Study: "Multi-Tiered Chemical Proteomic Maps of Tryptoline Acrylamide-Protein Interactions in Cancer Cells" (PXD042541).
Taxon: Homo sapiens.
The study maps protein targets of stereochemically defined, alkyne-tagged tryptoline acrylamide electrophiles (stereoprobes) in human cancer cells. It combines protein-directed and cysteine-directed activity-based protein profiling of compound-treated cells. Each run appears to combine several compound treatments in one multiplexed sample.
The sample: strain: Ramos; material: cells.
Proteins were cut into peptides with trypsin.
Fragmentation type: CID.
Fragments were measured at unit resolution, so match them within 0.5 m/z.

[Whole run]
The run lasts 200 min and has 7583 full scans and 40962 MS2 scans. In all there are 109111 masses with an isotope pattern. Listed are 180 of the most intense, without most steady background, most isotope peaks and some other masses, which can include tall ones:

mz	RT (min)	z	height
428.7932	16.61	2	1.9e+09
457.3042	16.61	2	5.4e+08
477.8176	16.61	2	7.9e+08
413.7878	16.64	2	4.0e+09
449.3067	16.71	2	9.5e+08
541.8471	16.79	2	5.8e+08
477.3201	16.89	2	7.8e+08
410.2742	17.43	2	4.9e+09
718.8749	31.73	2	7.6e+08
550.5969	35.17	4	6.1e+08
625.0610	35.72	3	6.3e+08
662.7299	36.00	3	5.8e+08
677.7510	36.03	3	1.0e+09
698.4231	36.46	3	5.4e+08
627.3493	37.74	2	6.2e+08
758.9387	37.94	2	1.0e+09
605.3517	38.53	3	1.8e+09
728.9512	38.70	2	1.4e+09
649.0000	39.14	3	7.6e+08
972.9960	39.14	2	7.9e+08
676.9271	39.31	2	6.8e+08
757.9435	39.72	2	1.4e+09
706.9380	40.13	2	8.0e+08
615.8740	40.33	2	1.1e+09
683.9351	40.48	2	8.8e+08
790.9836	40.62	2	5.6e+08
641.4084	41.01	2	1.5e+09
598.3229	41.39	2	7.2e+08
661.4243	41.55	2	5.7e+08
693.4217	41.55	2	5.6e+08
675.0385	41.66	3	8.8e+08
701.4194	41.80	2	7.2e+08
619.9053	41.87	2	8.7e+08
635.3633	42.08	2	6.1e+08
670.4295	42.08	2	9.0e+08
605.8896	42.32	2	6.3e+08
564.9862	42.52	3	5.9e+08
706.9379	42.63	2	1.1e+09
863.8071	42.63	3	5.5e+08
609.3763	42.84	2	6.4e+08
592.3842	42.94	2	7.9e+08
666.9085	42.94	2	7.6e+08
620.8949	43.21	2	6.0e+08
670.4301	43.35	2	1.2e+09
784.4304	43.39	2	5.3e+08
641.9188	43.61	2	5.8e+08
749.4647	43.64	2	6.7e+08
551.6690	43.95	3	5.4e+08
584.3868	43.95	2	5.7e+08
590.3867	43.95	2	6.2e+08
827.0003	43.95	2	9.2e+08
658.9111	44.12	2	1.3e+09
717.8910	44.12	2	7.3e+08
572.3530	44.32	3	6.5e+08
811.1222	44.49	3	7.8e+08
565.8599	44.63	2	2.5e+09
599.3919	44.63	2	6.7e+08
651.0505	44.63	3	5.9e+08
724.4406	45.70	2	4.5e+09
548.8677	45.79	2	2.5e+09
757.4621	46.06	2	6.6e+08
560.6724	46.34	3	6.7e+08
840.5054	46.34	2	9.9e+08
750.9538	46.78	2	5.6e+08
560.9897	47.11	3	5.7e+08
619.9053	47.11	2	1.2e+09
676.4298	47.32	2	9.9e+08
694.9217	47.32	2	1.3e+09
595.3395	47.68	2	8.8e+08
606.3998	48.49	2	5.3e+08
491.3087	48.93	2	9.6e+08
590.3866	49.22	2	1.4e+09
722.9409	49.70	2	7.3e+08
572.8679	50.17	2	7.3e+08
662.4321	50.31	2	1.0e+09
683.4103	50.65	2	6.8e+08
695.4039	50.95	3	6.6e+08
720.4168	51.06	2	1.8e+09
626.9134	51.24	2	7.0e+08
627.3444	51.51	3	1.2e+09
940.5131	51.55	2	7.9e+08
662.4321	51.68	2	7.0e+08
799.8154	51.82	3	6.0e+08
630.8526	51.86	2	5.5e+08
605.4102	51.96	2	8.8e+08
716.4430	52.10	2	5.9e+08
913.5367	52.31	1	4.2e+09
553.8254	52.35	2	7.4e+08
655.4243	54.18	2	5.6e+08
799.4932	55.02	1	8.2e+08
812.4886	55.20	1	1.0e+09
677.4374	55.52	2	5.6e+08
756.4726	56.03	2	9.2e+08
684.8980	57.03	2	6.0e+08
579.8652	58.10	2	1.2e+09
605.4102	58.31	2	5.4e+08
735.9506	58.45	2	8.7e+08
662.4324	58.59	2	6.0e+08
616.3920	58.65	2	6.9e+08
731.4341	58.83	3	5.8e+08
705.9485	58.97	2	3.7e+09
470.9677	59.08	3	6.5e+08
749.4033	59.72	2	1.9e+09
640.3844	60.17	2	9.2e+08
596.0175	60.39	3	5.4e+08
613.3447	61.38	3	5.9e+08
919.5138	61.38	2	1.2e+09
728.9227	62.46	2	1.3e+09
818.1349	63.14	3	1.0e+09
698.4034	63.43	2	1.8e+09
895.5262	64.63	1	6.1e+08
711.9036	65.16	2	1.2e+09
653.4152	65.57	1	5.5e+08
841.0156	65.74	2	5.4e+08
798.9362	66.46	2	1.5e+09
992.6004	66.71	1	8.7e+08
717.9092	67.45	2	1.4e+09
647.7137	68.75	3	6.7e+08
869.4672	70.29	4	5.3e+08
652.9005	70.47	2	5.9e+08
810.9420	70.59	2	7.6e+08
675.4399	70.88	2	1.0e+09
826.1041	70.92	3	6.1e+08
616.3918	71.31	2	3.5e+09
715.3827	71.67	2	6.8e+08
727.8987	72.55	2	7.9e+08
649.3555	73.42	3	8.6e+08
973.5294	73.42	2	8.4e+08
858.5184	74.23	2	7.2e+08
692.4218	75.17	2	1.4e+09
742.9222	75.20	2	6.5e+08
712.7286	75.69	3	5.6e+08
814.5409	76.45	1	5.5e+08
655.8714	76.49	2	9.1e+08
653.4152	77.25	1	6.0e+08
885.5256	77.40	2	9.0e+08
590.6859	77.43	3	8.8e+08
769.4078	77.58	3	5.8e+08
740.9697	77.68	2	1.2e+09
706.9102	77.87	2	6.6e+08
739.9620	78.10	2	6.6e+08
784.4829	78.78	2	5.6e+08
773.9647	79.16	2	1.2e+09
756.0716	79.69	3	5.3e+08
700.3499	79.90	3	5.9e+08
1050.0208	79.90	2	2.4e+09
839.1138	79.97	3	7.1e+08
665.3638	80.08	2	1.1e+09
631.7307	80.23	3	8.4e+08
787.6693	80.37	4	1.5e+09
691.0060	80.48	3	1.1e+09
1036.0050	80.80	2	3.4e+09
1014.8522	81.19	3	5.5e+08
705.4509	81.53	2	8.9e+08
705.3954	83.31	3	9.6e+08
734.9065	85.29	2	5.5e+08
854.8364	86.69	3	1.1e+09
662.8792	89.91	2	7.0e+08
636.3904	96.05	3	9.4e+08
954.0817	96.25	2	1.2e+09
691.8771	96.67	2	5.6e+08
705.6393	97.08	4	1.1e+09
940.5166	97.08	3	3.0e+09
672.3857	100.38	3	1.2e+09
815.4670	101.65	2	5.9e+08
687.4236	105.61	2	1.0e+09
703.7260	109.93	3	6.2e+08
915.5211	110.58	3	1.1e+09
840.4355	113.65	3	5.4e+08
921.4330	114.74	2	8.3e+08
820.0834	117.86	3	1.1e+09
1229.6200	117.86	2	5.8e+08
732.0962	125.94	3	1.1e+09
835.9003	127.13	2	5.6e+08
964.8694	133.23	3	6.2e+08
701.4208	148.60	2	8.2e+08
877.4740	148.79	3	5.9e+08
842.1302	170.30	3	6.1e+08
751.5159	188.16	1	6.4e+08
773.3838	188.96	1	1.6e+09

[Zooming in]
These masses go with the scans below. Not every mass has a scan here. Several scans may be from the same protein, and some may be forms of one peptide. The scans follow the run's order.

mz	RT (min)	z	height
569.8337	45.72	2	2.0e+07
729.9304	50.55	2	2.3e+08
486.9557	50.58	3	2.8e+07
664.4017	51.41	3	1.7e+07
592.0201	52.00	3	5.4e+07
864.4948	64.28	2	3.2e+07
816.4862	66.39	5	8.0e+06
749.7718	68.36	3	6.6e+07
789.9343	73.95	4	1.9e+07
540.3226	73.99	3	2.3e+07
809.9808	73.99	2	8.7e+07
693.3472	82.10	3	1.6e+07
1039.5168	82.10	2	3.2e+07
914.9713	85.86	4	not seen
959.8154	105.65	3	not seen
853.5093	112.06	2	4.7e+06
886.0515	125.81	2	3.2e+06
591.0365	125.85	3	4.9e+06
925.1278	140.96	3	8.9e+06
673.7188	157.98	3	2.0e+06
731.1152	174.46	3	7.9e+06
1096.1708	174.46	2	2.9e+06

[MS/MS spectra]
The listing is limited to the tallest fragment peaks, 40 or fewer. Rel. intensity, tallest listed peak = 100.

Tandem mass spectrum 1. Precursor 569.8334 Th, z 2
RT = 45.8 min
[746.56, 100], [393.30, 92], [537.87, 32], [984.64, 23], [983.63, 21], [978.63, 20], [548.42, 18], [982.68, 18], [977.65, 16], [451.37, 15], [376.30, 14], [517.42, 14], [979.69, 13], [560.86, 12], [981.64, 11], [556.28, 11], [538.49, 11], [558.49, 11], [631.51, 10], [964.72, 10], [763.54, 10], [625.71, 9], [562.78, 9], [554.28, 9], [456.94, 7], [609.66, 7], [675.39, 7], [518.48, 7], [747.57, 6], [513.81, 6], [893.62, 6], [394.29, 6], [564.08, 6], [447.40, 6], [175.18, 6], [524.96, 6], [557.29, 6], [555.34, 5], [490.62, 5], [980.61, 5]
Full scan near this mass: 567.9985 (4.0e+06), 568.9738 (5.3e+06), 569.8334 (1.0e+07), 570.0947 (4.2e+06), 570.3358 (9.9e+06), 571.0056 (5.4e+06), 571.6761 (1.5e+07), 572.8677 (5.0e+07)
Putative peptide: (+304.21)-AAALDFAR - 99%
Protein: SH2B adapter protein 1 (SH2B1, Q9NRF2)
Fragment matches: y(1) = 175.18, y(3) = 393.30, y(7) = 763.54, b(2) = 447.40, b(4) = 631.51, b(5) = 746.56, b(6) = 893.62, b(7) = 964.72, y(6)-NH3 = 675.39, b(1) or y(3)-NH3 = 376.30, precursor-H2O(2+) = 560.86, y(3) iso1 = 394.29, b(5) iso1 = 747.57

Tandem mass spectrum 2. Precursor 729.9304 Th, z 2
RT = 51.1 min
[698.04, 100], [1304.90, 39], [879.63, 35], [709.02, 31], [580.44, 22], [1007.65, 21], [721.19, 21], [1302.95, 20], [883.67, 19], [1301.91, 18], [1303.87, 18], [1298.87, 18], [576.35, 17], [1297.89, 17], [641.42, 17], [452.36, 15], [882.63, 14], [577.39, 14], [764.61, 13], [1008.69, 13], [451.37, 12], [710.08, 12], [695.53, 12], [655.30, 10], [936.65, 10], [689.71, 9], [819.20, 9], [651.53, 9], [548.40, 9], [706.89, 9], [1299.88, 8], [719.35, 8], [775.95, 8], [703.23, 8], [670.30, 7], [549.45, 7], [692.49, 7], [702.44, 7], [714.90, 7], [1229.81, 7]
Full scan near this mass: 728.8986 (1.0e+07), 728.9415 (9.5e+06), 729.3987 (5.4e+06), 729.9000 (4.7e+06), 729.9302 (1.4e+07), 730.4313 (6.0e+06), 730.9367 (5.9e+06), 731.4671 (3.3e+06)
Putative peptide: (+304.21)-FAQIDEK(+304.21) - 99%
Protein: Inner centromere protein (INCENP, Q9NQS7)
Fragment matches: y(1) = 451.37, y(2) = 580.44, y(3) = 695.53, y(5) = 936.65, y(6) = 1007.65, b(1) = 452.36, b(3) = 651.53, b(4) = 764.61, b(5) = 879.63, b(6) = 1008.69, precursor-H2O(2+) = 721.19

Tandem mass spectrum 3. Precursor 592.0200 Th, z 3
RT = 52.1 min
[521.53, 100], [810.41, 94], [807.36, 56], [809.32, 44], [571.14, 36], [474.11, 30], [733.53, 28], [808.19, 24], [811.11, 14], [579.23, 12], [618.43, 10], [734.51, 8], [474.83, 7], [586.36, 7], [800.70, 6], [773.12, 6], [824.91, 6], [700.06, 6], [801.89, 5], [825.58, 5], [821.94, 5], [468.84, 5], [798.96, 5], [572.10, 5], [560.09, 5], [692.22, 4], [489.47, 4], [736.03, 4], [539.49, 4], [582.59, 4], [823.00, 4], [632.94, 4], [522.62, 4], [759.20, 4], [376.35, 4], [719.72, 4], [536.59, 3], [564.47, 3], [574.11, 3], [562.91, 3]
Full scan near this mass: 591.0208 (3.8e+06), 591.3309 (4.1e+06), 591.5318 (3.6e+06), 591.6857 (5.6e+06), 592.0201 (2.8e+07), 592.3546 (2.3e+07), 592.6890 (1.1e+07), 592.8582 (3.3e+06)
Putative peptide: (+304.21)-ALEDSSFLK(+304.21)R - 90%
Protein: LIM domain only protein 7 (LMO7, Q8WWI1)
Fragment matches: y(6)(2+) = 521.53, y(7)(2+) = 579.23, y(9)(2+) = 700.06, b(1) = 376.35, b(2) = 489.47, b(3) = 618.43, b(4) = 733.53, b(4) iso1 = 734.51

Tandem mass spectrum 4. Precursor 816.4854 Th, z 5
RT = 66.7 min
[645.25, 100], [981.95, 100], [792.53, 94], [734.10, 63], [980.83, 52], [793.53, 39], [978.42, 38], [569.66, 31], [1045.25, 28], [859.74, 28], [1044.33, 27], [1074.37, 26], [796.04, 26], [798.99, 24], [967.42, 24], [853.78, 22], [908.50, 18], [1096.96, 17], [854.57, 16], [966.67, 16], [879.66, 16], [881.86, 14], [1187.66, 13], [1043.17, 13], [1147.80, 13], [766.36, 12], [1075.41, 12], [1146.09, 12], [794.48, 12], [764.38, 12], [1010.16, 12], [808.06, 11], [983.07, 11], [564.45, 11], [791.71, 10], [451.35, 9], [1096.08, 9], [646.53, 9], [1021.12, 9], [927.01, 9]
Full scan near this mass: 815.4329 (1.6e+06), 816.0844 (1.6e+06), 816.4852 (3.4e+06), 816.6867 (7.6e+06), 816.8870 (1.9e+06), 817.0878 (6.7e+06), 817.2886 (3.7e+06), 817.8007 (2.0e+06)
Putative peptide: (+304.21)-GSDLDPEEPIK(+304.21)VEEPEPVK(+304.21)K(+304.21)PPK(+304.21) - 90%
Protein: SKA complex subunit 1 (SKA1, Q96BD8)
Fragment matches: y(1) = 451.35, y(3) = 645.25, y(7)(2+) = 853.78, y(9)(2+) = 966.67, y(11)(2+) = 1096.08, y(15)(3+) = 978.42, b(3) = 564.45, b(5) = 792.53, b(8) = 1147.80, b(14)(2+) = 1074.37, b(5) iso1 = 793.53

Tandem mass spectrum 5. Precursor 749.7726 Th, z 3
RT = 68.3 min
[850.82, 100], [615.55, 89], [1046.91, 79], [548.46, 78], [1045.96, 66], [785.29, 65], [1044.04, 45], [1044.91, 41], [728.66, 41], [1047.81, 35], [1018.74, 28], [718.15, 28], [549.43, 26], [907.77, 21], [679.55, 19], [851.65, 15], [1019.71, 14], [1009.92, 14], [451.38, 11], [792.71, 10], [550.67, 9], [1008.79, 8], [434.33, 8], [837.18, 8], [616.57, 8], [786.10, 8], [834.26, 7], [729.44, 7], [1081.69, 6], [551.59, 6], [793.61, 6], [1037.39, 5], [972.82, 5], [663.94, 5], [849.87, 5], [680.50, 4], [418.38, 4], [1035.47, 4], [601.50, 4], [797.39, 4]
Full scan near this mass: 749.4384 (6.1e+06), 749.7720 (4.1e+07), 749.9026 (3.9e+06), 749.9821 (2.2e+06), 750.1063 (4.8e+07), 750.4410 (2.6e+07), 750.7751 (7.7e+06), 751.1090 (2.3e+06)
Putative peptide: (+304.21)-EFSK(+304.21)EPELMPK(+304.21) - 99%
Protein: Inner centromere protein (INCENP, Q9NQS7)
Fragment matches: y(1) = 451.38, y(2) = 548.46, y(3) = 679.55, y(4) = 792.71, y(6) = 1018.74, y(9)(2+) = 834.26, y(10)(2+) = 907.77, b(1) = 434.33, b(5)(2+) = 615.55, b(6)(2+) = 663.94, b(7)(2+) = 728.66, b(8)(2+) = 785.29, b(9)(2+) = 850.82, y(2) iso1 = 549.43, y(3) iso1 = 680.50, y(4) iso1 = 793.61, y(6) iso1 = 1019.71

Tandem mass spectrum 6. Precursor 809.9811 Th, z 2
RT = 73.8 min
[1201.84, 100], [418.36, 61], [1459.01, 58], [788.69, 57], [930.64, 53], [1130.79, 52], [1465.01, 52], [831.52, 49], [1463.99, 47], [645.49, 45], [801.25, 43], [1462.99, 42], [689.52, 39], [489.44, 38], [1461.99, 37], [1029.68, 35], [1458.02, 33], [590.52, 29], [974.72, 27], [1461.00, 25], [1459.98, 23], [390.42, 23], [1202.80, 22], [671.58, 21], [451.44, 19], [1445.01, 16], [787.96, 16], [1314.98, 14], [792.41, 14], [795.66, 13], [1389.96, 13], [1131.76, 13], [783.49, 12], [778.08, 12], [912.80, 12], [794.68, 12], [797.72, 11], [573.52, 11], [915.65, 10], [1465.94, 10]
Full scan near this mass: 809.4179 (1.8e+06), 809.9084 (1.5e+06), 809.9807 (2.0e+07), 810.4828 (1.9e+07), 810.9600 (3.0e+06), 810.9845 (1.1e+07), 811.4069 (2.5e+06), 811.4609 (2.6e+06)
Putative peptide: (+304.21)-LATVVGENGSVLR - 99%
Protein: Inner centromere protein (INCENP, Q9NQS7)
Fragment matches: y(6) = 645.49, y(8) = 831.52, y(9) = 930.64, y(10) = 1029.68, y(11) = 1130.79, y(12) = 1201.84, b(1) = 418.36, b(2) = 489.44, b(3) = 590.52, b(4) = 689.52, b(5) = 788.69, b(7) = 974.72, b(12) = 1445.01, b(3)-NH3 = 573.52, b(4)-H2O = 671.58, a(1) = 390.42, precursor-H2O(2+) = 801.25, y(11) iso1 = 1131.76, y(12) iso1 = 1202.80

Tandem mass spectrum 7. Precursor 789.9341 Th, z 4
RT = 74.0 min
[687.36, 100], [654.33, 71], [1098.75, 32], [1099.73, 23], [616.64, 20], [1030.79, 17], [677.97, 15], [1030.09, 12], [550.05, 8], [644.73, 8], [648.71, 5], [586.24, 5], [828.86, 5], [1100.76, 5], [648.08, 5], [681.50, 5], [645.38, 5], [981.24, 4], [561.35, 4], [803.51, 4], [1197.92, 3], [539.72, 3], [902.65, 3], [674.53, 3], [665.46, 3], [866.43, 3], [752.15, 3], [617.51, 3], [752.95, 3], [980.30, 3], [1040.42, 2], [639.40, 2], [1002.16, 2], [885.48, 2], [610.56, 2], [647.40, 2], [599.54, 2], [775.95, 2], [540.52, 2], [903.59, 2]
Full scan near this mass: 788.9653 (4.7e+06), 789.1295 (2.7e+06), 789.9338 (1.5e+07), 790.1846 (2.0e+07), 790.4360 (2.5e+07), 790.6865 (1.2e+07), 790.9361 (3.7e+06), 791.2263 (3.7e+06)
Putative peptide: (+304.21)-K(+304.21)PEDNHTQC(+57.02)QLVPVVEIGISER - 90%
Protein: Inner centromere protein (INCENP, Q9NQS7)
Fragment matches: y(5) = 561.35, y(6) = 674.53, y(7) = 803.51, y(8) = 902.65, y(10) = 1098.75, y(10)(2+) = 550.05, y(11) = 1197.92, y(11)(2+) = 599.54, b(6)(2+) = 665.46, b(11)(3+) = 654.33, b(12)(2+) = 1030.09, b(12)(3+) = 687.36, y(8) iso1 = 903.59, y(10) iso1 = 1099.73

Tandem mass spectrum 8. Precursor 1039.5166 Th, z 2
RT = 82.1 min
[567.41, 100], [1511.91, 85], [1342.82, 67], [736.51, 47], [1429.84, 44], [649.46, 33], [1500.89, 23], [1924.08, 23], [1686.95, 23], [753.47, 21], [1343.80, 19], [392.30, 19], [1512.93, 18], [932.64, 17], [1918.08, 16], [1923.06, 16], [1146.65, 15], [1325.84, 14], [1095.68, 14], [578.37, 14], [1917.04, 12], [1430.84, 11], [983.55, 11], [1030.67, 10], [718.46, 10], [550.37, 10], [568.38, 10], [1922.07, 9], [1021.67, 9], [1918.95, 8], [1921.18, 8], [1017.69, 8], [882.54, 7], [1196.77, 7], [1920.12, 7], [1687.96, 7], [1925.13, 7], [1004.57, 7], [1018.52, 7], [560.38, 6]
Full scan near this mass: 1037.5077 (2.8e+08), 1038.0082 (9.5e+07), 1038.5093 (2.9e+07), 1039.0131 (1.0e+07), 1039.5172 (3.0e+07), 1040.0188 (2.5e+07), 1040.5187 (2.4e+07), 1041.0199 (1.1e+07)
Putative peptide: (+304.21)-SWASPVYTEADGTFSR - 99%
Protein: a variant or close relative of LIM domain only protein 7 (LMO7, Q8WWI1)
Fragment matches: y(5) = 567.41, y(7) = 753.47, y(8) = 882.54, y(9) = 983.55, y(10) = 1146.65, y(12) = 1342.82, y(13) = 1429.84, y(14) = 1500.89, y(15) = 1686.95, b(2) = 578.37, b(3) = 649.46, b(4) = 736.51, b(6) = 932.64, b(7) = 1095.68, b(8) = 1196.77, b(9) = 1325.84, b(11) = 1511.91, b(2)-H2O = 560.38, b(4)-H2O = 718.46, b(1) or y(3)-NH3 = 392.30, a(2) or y(5)-NH3 = 550.37, precursor-H2O(2+) = 1030.67, y(5) iso1 = 568.38, y(12) iso1 = 1343.80, y(13) iso1 = 1430.84, b(11) iso1 = 1512.93, y(15) iso1 = 1687.96

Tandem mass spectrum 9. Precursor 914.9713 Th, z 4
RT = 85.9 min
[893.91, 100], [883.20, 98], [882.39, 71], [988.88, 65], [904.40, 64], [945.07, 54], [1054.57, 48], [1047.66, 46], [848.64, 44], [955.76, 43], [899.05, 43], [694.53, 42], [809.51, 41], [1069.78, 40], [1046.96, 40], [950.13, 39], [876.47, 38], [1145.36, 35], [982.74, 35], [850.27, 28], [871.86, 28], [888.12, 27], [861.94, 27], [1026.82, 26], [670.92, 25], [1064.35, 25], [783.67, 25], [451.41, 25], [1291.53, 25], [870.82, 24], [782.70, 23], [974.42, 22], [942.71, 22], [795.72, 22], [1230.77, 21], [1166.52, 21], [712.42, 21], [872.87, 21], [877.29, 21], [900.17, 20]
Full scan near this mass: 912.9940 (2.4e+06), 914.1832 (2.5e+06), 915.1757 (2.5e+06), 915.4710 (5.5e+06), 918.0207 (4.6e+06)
Putative peptide: no confident match

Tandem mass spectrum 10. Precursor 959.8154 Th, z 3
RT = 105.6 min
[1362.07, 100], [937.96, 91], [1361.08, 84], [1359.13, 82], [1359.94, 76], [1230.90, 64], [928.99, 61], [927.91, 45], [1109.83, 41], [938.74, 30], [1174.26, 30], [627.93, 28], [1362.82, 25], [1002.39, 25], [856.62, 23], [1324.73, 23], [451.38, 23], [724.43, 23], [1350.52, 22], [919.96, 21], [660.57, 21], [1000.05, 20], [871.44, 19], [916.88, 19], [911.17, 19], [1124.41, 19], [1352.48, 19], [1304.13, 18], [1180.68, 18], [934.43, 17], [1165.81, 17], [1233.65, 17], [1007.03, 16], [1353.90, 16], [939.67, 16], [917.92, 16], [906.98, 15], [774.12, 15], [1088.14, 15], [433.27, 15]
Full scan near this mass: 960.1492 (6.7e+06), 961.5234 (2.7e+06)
Putative peptide: (+304.21)-LLEFSSAQGQEELFEYC(+57.02)NRPR - 90%
Protein: NADPH-dependent diflavin oxidoreductase 1 (NDOR1, Q9UHB4)
Fragment matches: y(6)(2+) = 433.27, y(9)(2+) = 627.93, y(18)(2+) = 1109.83, y(19)(2+) = 1174.26, y(20)(2+) = 1230.90, b(3) = 660.57, b(8) = 1180.68, b(15)(2+) = 1007.03, b(19)(2+) = 1304.13, b(20)(2+) = 1352.48, y(8)-NH3 = 1124.41

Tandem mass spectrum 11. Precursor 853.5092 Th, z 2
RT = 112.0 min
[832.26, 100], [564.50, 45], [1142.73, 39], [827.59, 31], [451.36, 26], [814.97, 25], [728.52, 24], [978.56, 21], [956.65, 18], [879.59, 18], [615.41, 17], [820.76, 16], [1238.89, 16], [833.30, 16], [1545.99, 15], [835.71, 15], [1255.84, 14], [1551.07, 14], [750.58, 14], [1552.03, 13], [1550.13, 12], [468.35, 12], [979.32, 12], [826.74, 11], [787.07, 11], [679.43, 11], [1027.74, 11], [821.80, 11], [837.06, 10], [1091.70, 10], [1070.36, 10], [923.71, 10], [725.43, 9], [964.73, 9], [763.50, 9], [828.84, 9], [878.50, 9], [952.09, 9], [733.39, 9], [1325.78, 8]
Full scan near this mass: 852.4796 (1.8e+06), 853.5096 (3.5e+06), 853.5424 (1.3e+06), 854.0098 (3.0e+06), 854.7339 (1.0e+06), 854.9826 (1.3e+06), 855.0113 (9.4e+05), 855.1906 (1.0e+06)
Putative peptide: (+304.21)-YFIVEADIK(+304.21) - 99%
Protein: SKA complex subunit 1 (SKA1, Q96BD8)
Fragment matches: y(1) = 451.36, y(2) = 564.50, y(3) = 679.43, y(4) = 750.58, y(5) = 879.59, y(6) = 978.56, y(7) = 1091.70, y(8) = 1238.89, b(1) = 468.35, b(2) = 615.41, b(3) = 728.52, b(4) = 827.59, b(5) = 956.65, b(6) = 1027.74, b(7) = 1142.73, b(8) = 1255.84

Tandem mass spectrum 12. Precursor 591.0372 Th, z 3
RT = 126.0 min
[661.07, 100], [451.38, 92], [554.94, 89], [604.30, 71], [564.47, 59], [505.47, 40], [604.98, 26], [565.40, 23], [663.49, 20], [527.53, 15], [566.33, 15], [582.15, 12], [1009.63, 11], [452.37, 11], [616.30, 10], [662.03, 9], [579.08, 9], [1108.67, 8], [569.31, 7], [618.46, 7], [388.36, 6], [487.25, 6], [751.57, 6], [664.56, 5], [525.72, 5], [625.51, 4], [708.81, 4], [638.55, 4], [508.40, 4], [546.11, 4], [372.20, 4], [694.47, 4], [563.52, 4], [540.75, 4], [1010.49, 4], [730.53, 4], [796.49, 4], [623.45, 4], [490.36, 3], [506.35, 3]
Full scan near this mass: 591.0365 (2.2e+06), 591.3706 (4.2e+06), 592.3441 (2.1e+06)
Putative peptide: (+304.21)-YGIIEEVVIK(+304.21) - 99%
Protein: Putative RNA-binding protein 15B (RBM15B, Q8NDT2)
Fragment matches: y(1) = 451.38, y(2) = 564.47, y(3) = 663.49, b(3) = 638.55, b(4) = 751.57, b(6) = 1009.63, b(6)(2+) = 505.47, b(7) = 1108.67, b(7)(2+) = 554.94, b(8)(2+) = 604.30, b(9)(2+) = 661.07, y(1) iso1 = 452.37, y(2) iso1 = 565.40, y(3) iso1 = 664.56, b(6) iso1 = 1010.49

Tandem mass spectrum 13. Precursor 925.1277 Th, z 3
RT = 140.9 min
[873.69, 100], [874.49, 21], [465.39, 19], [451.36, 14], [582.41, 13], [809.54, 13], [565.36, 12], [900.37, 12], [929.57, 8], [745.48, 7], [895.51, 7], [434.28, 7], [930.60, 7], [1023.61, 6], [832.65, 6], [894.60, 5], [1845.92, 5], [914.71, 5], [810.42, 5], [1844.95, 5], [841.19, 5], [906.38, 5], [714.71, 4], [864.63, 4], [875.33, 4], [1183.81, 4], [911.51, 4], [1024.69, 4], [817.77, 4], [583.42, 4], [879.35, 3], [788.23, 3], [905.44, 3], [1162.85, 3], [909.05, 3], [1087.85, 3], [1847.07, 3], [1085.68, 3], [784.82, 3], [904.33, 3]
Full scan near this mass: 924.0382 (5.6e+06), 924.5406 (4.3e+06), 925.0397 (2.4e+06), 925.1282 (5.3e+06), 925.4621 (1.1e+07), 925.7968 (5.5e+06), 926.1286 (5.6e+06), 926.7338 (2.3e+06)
Putative peptide: (+304.21)-EMPFITC(+57.02)DEFNGVPSYMK(+304.21) - 99%
Protein: SKA complex subunit 1 (SKA1, Q96BD8)
Fragment matches: y(1) = 451.36, y(2) = 582.41, y(3) = 745.48, y(4) = 832.65, y(5) = 929.57, y(5)(2+) = 465.39, y(7) = 1085.68, b(1) = 434.28, b(2) = 565.36, b(4) = 809.54, b(6) = 1023.61, b(7) = 1183.81, b(12)(2+) = 873.69, b(13) = 1844.95, y(5)-H2O = 911.51, b(12)-H2O(2+) = 864.63, a(5) = 894.60, y(2) iso1 = 583.42, b(4) iso1 = 810.42, b(6) iso1 = 1024.69, b(13) iso1 = 1845.92

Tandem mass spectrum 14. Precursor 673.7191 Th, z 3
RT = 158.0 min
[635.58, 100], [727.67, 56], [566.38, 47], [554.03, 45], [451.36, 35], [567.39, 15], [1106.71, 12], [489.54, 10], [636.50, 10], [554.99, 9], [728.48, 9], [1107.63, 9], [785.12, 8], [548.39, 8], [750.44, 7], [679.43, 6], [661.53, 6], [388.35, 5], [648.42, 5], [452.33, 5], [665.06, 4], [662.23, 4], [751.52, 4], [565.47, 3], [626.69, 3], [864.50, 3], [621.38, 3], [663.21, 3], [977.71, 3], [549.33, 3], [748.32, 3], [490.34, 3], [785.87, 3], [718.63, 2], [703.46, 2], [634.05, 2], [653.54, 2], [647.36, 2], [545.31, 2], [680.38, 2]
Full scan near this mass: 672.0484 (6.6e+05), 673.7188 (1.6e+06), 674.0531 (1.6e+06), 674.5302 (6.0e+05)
Putative peptide: (+304.21)-MLVTDLEYALDK(+304.21) - 99%
Protein: Nonsense-mediated mRNA decay factor SMG7 (SMG7, Q92540)
Fragment matches: y(1) = 451.36, y(2) = 566.38, y(3) = 679.43, y(4) = 750.44, b(3) = 648.42, b(5) = 864.50, b(6) = 977.71, b(6)(2+) = 489.54, b(7) = 1106.71, b(7)(2+) = 554.03, b(8)(2+) = 635.58, b(10)(2+) = 727.67, b(11)(2+) = 785.12, y(2)-H2O = 548.39, y(3)-H2O = 661.53, y(1) iso1 = 452.33, y(2) iso1 = 567.39, y(3) iso1 = 680.38, y(4) iso1 = 751.52, b(7) iso1 = 1107.63

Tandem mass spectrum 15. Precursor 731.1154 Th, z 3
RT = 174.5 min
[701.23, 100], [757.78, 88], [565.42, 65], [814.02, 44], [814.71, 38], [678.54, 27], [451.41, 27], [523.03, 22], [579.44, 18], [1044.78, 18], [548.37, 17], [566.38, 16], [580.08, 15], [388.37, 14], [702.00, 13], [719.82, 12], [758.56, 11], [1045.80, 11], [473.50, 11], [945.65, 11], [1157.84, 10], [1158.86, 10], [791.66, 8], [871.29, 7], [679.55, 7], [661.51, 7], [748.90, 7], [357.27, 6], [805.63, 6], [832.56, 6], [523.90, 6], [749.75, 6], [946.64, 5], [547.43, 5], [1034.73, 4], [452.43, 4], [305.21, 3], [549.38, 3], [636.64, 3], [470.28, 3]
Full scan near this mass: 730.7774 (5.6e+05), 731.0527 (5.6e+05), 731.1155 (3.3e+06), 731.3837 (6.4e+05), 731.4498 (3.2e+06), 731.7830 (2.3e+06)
Putative peptide: (+304.21)-IGDEIIVINELLNK(+304.21) - 99%
Protein: SKA complex subunit 1 (SKA1, Q96BD8)
Fragment matches: y(1) = 451.41, y(2) = 565.42, y(3) = 678.54, y(4) = 791.66, y(6) = 1034.73, b(5) = 832.56, b(6) = 945.65, b(6)(2+) = 473.50, b(7) = 1044.78, b(7)(2+) = 523.03, b(8) = 1157.84, b(8)(2+) = 579.44, b(9)(2+) = 636.64, b(10)(2+) = 701.23, b(11)(2+) = 757.78, b(12)(2+) = 814.02, b(13)(2+) = 871.29, y(2)-H2O = 547.43, y(2)-NH3 = 548.37, y(3)-NH3 = 661.51, y(1) iso1 = 452.43, y(2)-NH3 iso1 = 549.38, y(2) iso1 = 566.38, y(3) iso1 = 679.55, b(6) iso1 = 946.64, b(7) iso1 = 1045.80

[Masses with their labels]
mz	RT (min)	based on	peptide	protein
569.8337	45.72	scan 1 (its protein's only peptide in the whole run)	(+304.21)-AAALDFAR	SH2B1 (rests on one peptide)
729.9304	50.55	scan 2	(+304.21)-FAQIDEK(+304.21)	INCENP
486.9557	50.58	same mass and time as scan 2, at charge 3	(+304.21)-FAQIDEK(+304.21)	INCENP
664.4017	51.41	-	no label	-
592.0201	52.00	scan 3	(+304.21)-ALEDSSFLK(+304.21)R	LMO7
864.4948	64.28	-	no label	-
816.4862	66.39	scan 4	(+304.21)-GSDLDPEEPIK(+304.21)VEEPEPVK(+304.21)K(+304.21)PPK(+304.21)	SKA1
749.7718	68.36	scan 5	(+304.21)-EFSK(+304.21)EPELMPK(+304.21)	INCENP
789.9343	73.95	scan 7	(+304.21)-K(+304.21)PEDNHTQC(+57.02)QLVPVVEIGISER	INCENP
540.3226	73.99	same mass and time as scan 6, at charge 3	(+304.21)-LATVVGENGSVLR	INCENP
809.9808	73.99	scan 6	(+304.21)-LATVVGENGSVLR	INCENP
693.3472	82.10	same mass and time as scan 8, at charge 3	(+304.21)-SWASPVYTEADGTFSR	a variant or close relative of LMO7
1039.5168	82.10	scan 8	(+304.21)-SWASPVYTEADGTFSR	a variant or close relative of LMO7
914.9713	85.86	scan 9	no label	-
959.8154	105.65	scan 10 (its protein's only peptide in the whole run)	(+304.21)-LLEFSSAQGQEELFEYC(+57.02)NRPR	NDOR1 (rests on one peptide)
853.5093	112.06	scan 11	(+304.21)-YFIVEADIK(+304.21)	SKA1
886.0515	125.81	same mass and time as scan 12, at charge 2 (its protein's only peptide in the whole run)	(+304.21)-YGIIEEVVIK(+304.21)	RBM15B (rests on one peptide)
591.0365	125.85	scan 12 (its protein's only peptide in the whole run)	(+304.21)-YGIIEEVVIK(+304.21)	RBM15B (rests on one peptide)
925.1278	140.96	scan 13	(+304.21)-EMPFITC(+57.02)DEFNGVPSYMK(+304.21)	SKA1
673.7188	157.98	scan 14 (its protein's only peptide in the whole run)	(+304.21)-MLVTDLEYALDK(+304.21)	SMG7 (rests on one peptide)
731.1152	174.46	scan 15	(+304.21)-IGDEIIVINELLNK(+304.21)	SKA1
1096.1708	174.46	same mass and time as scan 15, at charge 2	(+304.21)-IGDEIIVINELLNK(+304.21)	SKA1

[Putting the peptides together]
- Scans 2, 5, 6 and 7: 4 peptides of Inner centromere protein (INCENP, Q9NQS7). These scans cover residues 48-58, 110-122, 155-176 and 603-609 of its 918 residues.
- Scans 3 and 8: 2 peptides of LIM domain only protein 7 (LMO7, Q8WWI1) or of its close relatives.
- Scans 4, 11, 13 and 15: 4 peptides of SKA complex subunit 1 (SKA1, Q96BD8). These scans cover residues 42-55, 107-129, 136-153 and 209-217 of its 255 residues.